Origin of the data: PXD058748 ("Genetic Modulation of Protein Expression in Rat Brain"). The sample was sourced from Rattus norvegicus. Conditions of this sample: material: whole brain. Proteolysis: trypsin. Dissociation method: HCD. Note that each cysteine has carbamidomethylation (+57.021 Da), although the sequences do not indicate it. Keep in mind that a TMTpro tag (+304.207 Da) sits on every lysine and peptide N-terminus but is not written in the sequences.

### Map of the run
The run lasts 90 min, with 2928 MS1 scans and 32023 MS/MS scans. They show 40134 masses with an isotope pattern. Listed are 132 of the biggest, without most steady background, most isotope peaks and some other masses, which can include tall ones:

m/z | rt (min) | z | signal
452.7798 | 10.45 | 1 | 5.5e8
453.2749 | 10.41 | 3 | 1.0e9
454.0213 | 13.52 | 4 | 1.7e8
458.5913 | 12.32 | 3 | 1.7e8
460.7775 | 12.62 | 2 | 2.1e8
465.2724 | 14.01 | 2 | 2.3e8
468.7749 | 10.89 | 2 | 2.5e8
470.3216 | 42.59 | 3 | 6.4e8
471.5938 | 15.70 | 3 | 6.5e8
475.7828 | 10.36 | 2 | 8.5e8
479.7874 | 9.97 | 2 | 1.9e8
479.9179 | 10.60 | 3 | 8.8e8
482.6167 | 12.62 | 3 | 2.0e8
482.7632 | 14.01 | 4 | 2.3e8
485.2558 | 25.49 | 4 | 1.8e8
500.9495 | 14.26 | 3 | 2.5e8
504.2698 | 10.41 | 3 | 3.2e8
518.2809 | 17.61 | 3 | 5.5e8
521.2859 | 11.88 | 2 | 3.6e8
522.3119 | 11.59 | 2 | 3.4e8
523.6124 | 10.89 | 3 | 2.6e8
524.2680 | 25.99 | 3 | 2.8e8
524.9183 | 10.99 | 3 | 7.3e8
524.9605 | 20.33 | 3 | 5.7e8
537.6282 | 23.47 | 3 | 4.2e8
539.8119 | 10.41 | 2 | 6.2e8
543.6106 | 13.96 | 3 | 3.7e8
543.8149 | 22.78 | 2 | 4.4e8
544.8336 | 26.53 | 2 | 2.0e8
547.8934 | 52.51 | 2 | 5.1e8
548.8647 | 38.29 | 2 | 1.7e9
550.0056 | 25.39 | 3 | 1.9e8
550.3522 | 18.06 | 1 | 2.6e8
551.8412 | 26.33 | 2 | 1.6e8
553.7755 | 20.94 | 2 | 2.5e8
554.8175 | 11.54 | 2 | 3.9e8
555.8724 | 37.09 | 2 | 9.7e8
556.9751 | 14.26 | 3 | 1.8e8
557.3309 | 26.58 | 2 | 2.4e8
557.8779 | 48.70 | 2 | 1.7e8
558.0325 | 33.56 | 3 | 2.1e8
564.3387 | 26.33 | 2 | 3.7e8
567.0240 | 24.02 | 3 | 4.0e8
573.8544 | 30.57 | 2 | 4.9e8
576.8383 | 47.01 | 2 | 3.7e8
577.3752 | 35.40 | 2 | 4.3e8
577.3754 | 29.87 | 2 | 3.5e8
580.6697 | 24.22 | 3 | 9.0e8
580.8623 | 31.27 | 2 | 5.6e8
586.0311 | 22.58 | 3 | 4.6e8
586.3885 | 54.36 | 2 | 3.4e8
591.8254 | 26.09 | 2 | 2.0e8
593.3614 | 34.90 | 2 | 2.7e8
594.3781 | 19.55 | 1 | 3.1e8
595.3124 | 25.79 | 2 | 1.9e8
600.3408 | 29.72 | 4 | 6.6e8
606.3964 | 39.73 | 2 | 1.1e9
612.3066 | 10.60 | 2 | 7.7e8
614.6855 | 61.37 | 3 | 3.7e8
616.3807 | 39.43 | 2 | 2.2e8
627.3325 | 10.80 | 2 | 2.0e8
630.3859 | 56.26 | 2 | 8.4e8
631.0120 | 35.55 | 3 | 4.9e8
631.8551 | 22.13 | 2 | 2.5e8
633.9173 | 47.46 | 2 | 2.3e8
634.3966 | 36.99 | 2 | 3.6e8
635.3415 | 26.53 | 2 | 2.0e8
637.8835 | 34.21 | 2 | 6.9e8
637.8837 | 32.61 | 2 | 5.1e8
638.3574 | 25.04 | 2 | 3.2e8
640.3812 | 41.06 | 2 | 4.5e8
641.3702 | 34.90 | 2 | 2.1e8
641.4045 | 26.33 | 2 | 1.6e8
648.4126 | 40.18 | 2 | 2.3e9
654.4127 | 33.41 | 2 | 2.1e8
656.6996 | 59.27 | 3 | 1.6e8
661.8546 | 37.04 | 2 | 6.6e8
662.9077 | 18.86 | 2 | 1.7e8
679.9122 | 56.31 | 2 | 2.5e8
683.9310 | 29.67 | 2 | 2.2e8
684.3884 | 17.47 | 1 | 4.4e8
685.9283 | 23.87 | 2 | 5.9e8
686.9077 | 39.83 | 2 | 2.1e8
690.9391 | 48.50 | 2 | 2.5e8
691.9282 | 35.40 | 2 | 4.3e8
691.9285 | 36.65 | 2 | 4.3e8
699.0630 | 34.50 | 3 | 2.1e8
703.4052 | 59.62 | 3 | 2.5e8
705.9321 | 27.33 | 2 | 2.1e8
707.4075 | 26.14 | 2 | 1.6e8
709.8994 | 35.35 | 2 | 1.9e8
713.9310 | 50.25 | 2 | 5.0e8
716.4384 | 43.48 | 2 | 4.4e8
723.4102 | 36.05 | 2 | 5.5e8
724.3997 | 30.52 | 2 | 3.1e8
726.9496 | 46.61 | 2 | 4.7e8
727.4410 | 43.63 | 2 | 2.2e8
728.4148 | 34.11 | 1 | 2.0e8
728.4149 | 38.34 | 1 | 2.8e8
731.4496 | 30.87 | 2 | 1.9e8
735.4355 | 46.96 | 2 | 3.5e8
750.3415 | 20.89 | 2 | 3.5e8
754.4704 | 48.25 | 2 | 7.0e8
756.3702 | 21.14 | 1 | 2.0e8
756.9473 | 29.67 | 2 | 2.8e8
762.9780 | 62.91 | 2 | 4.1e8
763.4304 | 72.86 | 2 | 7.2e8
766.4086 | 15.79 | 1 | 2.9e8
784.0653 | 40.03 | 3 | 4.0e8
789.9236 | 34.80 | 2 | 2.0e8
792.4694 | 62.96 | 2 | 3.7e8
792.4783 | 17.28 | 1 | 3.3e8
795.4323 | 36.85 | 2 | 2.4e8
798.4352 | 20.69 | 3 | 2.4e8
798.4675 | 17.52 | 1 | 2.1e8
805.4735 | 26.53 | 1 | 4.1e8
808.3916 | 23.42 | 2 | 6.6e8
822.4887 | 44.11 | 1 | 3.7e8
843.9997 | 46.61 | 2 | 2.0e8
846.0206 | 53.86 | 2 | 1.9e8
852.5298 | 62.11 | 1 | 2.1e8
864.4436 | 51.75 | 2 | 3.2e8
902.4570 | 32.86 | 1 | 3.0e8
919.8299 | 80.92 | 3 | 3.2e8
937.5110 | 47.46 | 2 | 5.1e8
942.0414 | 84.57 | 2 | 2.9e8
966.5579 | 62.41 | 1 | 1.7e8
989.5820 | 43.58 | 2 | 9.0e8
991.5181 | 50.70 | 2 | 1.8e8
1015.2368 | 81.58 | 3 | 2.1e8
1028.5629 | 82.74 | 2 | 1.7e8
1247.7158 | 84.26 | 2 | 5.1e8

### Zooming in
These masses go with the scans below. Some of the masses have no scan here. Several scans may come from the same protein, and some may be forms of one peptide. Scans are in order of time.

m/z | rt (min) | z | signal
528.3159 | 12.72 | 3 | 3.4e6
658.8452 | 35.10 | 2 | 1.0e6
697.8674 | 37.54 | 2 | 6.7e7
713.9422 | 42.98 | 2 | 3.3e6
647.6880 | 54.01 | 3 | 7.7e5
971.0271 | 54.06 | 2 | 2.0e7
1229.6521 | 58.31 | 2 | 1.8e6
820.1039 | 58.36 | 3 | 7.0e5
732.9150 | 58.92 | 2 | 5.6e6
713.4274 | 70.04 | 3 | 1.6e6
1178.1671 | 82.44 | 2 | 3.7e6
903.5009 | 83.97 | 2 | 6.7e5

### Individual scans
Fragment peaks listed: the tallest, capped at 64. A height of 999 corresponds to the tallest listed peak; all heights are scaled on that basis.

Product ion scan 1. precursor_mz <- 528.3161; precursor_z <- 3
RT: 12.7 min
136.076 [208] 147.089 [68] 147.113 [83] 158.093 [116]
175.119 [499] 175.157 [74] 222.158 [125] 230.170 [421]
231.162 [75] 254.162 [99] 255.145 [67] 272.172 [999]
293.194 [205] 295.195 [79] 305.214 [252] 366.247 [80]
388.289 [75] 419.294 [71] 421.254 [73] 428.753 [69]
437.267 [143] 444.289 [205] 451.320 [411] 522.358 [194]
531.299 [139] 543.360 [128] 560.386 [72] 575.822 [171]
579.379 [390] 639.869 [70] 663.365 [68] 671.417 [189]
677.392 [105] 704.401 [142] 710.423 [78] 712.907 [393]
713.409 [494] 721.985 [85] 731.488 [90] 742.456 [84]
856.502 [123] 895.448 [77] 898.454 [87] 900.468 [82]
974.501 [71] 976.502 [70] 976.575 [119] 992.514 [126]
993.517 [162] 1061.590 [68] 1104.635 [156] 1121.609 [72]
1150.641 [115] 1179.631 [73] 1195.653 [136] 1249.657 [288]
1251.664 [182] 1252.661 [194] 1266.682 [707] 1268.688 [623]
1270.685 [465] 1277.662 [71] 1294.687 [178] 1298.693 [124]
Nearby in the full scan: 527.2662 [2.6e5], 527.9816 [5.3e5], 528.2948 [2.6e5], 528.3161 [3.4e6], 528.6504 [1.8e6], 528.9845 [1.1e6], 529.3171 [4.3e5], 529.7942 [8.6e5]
Candidate: RVQANMGAK
Conf.: 99%
Fragment ions:
y1 451.320
y2 522.358
y3 579.379
y4 710.423
b1²⁺ 231.162
b2 560.386
b5²⁺ 437.267
b7 1061.590
b7²⁺ 531.299
b2-NH3 543.360
b3-NH3 671.417
b4-NH3 742.456
b5-NH3 856.502
b5-NH3²⁺ 428.753
tag ion 305.214

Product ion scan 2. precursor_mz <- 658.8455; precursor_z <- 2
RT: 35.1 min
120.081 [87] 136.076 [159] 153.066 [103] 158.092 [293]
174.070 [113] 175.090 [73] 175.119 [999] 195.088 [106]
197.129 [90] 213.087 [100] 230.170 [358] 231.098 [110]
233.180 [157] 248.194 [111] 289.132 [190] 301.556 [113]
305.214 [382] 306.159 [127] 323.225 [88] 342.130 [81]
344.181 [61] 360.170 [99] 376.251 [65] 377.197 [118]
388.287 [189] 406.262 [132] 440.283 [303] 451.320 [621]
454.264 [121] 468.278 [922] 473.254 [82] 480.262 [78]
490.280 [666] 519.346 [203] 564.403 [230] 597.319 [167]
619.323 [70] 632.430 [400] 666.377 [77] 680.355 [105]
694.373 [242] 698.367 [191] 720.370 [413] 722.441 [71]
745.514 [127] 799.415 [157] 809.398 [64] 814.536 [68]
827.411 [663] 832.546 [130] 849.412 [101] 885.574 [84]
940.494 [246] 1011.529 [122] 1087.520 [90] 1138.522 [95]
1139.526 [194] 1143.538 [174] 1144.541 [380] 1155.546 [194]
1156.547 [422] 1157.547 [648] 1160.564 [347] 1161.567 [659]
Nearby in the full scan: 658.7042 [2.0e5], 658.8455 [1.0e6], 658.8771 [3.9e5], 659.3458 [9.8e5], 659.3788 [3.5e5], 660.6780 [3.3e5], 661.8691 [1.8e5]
Candidate: YETELAMR
Conf.: 99%
Fragment ions:
y1 175.119
y2 306.159
y3 377.197
y4 490.280
y5 619.323
y6 720.370
y7 849.412
b1 468.278
b2 597.319
b3 698.367
b4 827.411
b5 940.494
b6 1011.529
y1-NH3 158.092
y2-NH3 289.132
y3-NH3 360.170
y4-NH3 473.254
b3-H2O 680.355
b4-H2O 809.398
a1 440.283
a4 799.415
int. ET-H2O 213.087
int. ET 231.098
int. TEL 344.181
imm. Y 136.076
tag ion 305.214

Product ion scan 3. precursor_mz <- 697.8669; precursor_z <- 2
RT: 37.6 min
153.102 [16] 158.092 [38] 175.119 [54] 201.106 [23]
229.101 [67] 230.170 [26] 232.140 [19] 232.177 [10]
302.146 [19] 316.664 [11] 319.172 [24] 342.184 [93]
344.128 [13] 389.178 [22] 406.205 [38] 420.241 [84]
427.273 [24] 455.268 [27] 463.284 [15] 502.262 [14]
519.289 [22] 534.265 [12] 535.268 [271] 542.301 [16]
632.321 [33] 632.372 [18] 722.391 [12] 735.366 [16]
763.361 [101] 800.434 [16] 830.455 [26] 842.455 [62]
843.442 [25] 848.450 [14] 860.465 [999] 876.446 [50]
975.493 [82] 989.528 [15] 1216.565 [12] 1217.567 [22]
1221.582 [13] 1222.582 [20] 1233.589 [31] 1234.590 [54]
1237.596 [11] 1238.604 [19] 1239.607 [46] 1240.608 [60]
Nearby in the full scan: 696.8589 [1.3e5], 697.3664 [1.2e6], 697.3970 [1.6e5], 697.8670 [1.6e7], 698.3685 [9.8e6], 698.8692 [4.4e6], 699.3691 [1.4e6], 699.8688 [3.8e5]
Candidate: DDPMLLSSGR
Conf.: 99%
Fragment ions:
y1 175.119
y2 232.140
y3 319.172
y4 406.205
y5 519.289
y6 632.372
y8 860.465
y9 975.493
b1 420.241
b2 535.268
b3 632.321
b4 763.361
b5 876.446
b6 989.528
y1-NH3 158.092
y3-NH3 302.146
y4-NH3 389.178
y5-NH3 502.262
y8-H2O 842.455
y8-NH3 843.442
a4 735.366
a5 848.450
int. PM-CO 201.106
int. PM 229.101
int. PML 342.184
int. DPM 344.128
int. PMLL 455.268
int. PMLLS 542.301

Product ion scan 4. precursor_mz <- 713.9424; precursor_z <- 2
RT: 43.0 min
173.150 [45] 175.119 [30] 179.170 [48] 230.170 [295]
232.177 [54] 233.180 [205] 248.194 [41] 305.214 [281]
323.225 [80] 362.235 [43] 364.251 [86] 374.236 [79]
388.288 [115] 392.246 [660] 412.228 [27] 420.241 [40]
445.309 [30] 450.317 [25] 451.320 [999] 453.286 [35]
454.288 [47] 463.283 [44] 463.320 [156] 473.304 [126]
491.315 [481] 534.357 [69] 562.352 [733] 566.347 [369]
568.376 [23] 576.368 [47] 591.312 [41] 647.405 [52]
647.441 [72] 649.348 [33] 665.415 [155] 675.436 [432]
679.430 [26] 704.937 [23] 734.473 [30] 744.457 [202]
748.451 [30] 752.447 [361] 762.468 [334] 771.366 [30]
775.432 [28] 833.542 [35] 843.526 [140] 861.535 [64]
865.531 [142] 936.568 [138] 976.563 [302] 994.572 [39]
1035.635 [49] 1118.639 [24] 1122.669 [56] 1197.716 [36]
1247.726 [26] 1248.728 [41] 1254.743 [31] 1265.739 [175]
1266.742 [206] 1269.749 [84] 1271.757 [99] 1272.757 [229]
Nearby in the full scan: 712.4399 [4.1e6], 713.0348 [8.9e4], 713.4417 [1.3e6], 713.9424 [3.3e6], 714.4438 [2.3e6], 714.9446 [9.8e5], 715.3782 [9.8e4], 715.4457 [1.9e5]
Candidate: GTLATLDK
Conf.: 90%
Fragment ions:
y1 451.320
y2 566.347
y3 679.430
b1 362.235
b2 463.283
b3 576.368
b4 647.405
b5 748.451
b6 861.535
b7 976.563
y4-H2O 762.468
b6-H2O 843.526
a6 833.542
parent-H2O²⁺ 704.937
tag ion 305.214

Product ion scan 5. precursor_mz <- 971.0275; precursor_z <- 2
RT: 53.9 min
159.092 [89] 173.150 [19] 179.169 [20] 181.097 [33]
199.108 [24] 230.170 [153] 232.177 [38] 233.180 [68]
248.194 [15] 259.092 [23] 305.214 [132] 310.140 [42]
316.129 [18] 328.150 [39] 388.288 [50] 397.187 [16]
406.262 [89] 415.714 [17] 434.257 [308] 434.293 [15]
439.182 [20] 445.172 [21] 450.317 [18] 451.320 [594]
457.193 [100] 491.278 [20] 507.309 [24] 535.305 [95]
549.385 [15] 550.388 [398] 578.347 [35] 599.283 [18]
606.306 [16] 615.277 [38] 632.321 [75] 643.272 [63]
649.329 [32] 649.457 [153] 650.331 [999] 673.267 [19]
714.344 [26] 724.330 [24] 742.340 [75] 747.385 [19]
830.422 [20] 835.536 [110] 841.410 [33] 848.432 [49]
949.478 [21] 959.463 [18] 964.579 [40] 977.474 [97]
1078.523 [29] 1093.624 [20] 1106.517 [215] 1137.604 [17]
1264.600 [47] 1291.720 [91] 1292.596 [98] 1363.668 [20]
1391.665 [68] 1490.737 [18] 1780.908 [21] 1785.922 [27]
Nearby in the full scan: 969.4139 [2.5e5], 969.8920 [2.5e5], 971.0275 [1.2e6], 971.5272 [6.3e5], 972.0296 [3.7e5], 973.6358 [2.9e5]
Candidate: ETDPTEEWVVK
Conf.: 99%
Fragment ions:
y1 451.320
y2 550.388
y3 649.457
y4 835.536
y5 964.579
y6 1093.624
y8 1291.720
b1 434.257
b2 535.305
b3 650.331
b4 747.385
b5 848.432
b6 977.474
b7 1106.517
b8 1292.596
b9 1391.665
b10 1490.737
y1-NH3 434.293
b3-H2O 632.321
b5-H2O 830.422
b6-H2O 959.463
a1 406.262
a2 507.309
a6 949.478
a7 1078.523
a8 1264.600
a9 1363.668
int. PT-H2O 181.097
int. PT 199.108
int. EE 259.092
int. PTE-H2O 310.140
int. EW 316.129
int. PTE 328.150
int. EEW 445.172
int. PTEE 457.193
int. PTEEW 643.272
int. PTEEWV 742.340
imm. W 159.092
tag ion 305.214

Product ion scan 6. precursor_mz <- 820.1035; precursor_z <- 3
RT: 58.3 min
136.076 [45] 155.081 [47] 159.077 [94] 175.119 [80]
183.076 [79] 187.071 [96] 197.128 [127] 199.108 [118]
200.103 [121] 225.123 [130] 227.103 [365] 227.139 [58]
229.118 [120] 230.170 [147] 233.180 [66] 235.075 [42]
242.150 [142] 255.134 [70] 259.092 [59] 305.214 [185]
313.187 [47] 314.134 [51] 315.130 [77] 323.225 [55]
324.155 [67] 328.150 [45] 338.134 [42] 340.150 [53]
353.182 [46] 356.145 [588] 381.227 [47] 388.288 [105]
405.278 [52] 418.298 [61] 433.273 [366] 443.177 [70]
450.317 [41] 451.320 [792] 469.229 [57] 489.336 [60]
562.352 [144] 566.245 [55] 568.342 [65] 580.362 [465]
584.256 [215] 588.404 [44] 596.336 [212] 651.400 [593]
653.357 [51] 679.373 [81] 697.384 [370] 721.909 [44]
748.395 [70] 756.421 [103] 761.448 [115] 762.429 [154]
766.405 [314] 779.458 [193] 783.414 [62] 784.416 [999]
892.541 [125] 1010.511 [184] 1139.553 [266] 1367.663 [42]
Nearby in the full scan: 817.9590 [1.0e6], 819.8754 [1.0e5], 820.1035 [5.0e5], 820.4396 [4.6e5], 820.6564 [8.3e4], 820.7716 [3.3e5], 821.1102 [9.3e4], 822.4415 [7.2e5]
Candidate: QYTSPEEIDAQLQAEK
Conf.: 99%
Fragment ions:
y1 451.320
y2 580.362
y3 651.400
y4 779.458
y5 892.541
b1 433.273
b2 596.336
b3 697.384
b4 784.416
b6 1010.511
b7 1139.553
b9 1367.663
y2-H2O 562.352
y4-H2O 761.448
y4-NH3 762.429
y4-H2O²⁺ 381.227
b3-H2O 679.373
b4-H2O 766.405
a1 405.278
a2 568.342
a4 756.421
int. DA-CO 159.077
int. DA 187.071
int. PE-CO 199.108
int. AQ 200.103
int. PE 227.103
int. ID 229.118
int. QL 242.150
int. EE 259.092
int. AQL 313.187
int. SPE 314.134
int. DAQ 315.130
int. PEE-H2O 338.134
int. PEE 356.145
int. SPEE 443.177
int. PEEI 469.229
int. PEEID 584.256
imm. Y 136.076
tag ion 305.214

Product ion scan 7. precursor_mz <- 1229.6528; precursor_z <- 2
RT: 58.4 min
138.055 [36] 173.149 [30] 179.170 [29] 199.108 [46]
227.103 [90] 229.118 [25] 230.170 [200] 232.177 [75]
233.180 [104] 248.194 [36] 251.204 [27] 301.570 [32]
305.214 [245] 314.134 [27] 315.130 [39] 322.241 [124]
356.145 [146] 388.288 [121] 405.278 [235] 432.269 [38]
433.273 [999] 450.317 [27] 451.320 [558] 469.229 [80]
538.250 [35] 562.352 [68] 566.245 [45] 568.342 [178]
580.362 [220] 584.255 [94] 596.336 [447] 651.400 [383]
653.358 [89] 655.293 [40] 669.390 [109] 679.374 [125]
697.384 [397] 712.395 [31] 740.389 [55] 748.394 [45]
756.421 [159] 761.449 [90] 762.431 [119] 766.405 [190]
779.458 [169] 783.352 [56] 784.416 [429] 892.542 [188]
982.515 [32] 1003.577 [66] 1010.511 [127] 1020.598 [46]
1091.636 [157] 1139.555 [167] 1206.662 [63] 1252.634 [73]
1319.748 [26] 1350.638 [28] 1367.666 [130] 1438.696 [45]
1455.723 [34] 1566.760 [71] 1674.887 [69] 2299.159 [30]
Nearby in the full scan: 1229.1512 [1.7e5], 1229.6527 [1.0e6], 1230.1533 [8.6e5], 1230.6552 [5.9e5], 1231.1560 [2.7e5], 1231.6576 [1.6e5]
The same neutral mass as scan 6, at another charge and at about the same time. Shared peaks include that scan's b6, b7, b9, y1, y2, y3, y4 and y5.
Candidate: QYTSPEEIDAQLQAEK
Conf.: 99%
Fragment ions:
y1 451.320
y2 580.362
y3 651.400
y4 779.458
y5 892.542
y6 1020.598
y7 1091.636
y8 1206.662
y9 1319.748
y12 1674.887
b1 433.273
b2 596.336
b3 697.384
b4 784.416
b6 1010.511
b7 1139.555
b8 1252.634
b9 1367.666
b10 1438.696
b11 1566.760
y2-H2O 562.352
y4-H2O 761.449
y4-NH3 762.431
y6-NH3 1003.577
b3-H2O 679.374
b4-H2O 766.405
b9-NH3 1350.638
a1 405.278
a2 568.342
a3 669.390
a4 756.421
a6 982.515
int. PE-CO 199.108
int. PE 227.103
int. ID 229.118
int. SPE 314.134
int. DAQ 315.130
int. PEE 356.145
int. PEEI 469.229
int. PEEID 584.255
int. PEEIDA 655.293
tag ion 305.214

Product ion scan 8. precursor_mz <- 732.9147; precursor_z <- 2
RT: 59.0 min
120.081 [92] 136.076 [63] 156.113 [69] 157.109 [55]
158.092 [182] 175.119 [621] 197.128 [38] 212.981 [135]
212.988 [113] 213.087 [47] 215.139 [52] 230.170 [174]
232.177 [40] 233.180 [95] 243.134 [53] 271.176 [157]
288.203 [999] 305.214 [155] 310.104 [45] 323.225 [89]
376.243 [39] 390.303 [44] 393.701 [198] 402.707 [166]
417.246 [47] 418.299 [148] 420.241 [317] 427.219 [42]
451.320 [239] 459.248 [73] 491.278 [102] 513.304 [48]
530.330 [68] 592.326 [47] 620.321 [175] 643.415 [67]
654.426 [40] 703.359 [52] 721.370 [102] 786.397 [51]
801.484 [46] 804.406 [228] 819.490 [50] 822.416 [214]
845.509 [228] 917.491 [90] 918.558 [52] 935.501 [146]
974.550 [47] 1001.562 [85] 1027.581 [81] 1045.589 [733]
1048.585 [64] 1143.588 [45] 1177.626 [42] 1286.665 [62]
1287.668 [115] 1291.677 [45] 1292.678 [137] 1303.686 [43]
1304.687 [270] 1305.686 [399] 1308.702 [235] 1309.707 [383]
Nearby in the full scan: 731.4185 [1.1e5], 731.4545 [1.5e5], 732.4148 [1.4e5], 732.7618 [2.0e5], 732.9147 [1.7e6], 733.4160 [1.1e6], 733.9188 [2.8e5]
Candidate: DAETTLLELR
Conf.: 99%
Fragment ions:
y1 175.119
y2 288.203
y3 417.246
y4 530.330
y5 643.415
y7 845.509
y8 974.550
y9 1045.589
b1 420.241
b2 491.278
b3 620.321
b4 721.370
b5 822.416
b6 935.501
b7 1048.585
b8 1177.626
y1-H2O 157.109
y1-NH3 158.092
y2-NH3 271.176
y4-NH3 513.304
y9-H2O 1027.581
b4-H2O 703.359
b5-H2O 804.406
b6-H2O 917.491
a3 592.326
int. TL-H2O 197.128
int. TL 215.139
int. LE 243.134
tag ion 305.214

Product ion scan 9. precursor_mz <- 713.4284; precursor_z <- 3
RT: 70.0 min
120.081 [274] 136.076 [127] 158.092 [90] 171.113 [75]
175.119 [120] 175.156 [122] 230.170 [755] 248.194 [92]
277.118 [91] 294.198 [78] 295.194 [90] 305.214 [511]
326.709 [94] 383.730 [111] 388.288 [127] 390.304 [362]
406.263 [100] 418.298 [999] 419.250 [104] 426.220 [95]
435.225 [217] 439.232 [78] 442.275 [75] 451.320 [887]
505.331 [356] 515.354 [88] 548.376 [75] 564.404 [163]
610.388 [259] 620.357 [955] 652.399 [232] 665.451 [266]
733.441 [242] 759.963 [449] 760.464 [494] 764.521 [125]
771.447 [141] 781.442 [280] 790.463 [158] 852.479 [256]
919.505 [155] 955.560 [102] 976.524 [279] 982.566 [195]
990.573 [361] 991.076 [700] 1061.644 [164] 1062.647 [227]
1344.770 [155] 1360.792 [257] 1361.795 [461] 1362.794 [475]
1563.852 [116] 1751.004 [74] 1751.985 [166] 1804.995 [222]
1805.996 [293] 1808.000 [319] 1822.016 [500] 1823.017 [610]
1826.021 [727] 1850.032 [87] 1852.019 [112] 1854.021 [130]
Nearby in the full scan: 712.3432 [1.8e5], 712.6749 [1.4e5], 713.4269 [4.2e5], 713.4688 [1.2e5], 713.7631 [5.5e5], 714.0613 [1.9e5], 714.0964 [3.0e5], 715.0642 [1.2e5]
Candidate: LSDIGEGIREVTIK
Conf.: 99%
Fragment ions:
y1 451.320
y2 564.404
y3 665.451
y4 764.521
y8²⁺ 610.388
y11²⁺ 759.963
b1 418.298
b2 505.331
b3 620.357
b4 733.441
b5 790.463
b6 919.505
b7 976.524
y13-NH3²⁺ 852.479
a1 390.304
tag ion 305.214
y11²⁺ 13C 760.464

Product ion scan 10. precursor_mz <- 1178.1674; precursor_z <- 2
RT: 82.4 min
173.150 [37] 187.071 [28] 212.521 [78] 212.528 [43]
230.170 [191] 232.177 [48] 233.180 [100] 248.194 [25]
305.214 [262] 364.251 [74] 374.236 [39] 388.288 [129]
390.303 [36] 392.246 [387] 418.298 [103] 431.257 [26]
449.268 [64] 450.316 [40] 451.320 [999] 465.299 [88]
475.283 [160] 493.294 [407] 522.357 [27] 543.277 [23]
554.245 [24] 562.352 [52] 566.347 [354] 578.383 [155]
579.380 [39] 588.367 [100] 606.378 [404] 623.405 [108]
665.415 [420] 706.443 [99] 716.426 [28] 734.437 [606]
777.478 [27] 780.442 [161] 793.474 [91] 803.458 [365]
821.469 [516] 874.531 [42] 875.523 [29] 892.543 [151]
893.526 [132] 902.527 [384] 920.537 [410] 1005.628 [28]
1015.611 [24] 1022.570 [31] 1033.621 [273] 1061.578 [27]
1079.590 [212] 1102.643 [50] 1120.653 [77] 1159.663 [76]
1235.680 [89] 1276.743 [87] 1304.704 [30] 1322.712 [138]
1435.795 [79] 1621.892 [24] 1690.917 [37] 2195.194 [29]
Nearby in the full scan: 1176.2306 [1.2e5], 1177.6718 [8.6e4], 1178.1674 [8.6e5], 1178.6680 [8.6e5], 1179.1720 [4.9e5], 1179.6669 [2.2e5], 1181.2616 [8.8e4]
Candidate: STLQSVISGVGELDVDK
Conf.: 99%
Fragment ions:
y1 451.320
y2 566.347
y3 665.415
y4 780.442
y5 893.526
y6 1022.570
y7 1079.590
y9 1235.680
y10 1322.712
y11 1435.795
y13 1621.892
b1 392.246
b2 493.294
b3 606.378
b4 734.437
b5 821.469
b6 920.537
b7 1033.621
b8 1120.653
b10 1276.743
b14 1690.917
y5-H2O 875.523
y7-H2O 1061.578
y10-H2O 1304.704
b2-H2O 475.283
b3-H2O 588.367
b4-H2O 716.426
b5-H2O 803.458
b6-H2O 902.527
b7-H2O 1015.611
b8-H2O 1102.643
b9-H2O 1159.663
a1 364.251
a2 465.299
a3 578.383
a4 706.443
a5 793.474
a6 892.543
a7 1005.628
int. GE 187.071
tag ion 305.214

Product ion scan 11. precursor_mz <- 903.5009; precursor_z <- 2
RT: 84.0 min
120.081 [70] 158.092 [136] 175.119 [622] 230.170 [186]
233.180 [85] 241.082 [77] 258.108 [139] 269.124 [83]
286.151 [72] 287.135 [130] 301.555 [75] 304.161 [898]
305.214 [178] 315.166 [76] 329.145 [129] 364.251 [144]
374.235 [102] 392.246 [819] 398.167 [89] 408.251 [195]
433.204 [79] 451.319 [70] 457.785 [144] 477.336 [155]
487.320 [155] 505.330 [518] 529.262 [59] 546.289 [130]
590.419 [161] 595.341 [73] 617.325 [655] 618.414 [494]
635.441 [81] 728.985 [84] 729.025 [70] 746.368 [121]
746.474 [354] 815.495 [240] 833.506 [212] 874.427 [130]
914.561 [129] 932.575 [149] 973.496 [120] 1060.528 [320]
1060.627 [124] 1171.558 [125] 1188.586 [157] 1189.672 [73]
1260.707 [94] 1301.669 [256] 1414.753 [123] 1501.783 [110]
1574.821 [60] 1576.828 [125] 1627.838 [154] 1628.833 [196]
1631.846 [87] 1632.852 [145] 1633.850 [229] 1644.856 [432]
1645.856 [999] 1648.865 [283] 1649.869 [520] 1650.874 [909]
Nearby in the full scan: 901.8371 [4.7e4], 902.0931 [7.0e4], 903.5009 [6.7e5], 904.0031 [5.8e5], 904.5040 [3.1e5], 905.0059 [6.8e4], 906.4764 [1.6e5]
Candidate: SLLQSVQEALEER
Conf.: 99%
Fragment ions:
y1 175.119
y2 304.161
y3 433.204
y4 546.289
y5 617.325
y6 746.368
y7 874.427
y8 973.496
y9 1060.528
y10 1188.586
y11 1301.669
y12 1414.753
b1 392.246
b2 505.330
b3 618.414
b4 746.474
b5 833.506
b6 932.575
b7 1060.627
b8 1189.672
b9 1260.707
y1-NH3 158.092
y2-H2O 286.151
y2-NH3 287.135
y4-NH3 529.262
y10-NH3 1171.558
b2-H2O 487.320
b5-H2O 815.495
b6-H2O 914.561
a1 364.251
a2 477.336
a3 590.419
int. QE 258.108
int. QSV 315.166
int. QEA 329.145
tag ion 305.214

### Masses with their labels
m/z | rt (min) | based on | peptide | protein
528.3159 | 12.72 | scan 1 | RVQANMGAK | Aldh6a1
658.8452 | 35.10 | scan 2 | YETELAMR | Krt18 (or a close relative)
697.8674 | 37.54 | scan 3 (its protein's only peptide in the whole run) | DDPMLLSSGR | Pcmt1 (rests on one peptide)
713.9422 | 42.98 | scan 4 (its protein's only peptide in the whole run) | GTLATLDK | Cyp2s1 (rests on one peptide)
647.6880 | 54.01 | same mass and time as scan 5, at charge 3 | ETDPTEEWVVK | Rtn3
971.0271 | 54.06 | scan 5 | ETDPTEEWVVK | Rtn3
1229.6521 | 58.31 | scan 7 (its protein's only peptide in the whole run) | QYTSPEEIDAQLQAEK | Pdap1 (rests on one peptide)
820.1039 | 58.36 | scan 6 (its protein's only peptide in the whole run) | QYTSPEEIDAQLQAEK | Pdap1 (rests on one peptide)
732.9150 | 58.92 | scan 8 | DAETTLLELR | Krt18 (or a close relative)
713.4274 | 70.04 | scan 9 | LSDIGEGIREVTIK | Dbt
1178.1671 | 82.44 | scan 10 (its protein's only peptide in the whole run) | STLQSVISGVGELDVDK | Cep41 (rests on one peptide)
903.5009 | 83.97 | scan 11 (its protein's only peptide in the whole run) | SLLQSVQEALEER | Map4k2 (rests on one peptide)

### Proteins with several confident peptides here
- Scans 2 and 8: 2 peptides of Keratin, type I cytoskeletal 18 (Krt18, Q5BJY9). These scans cover residues 161-168 and 284-293 of its 423 residues.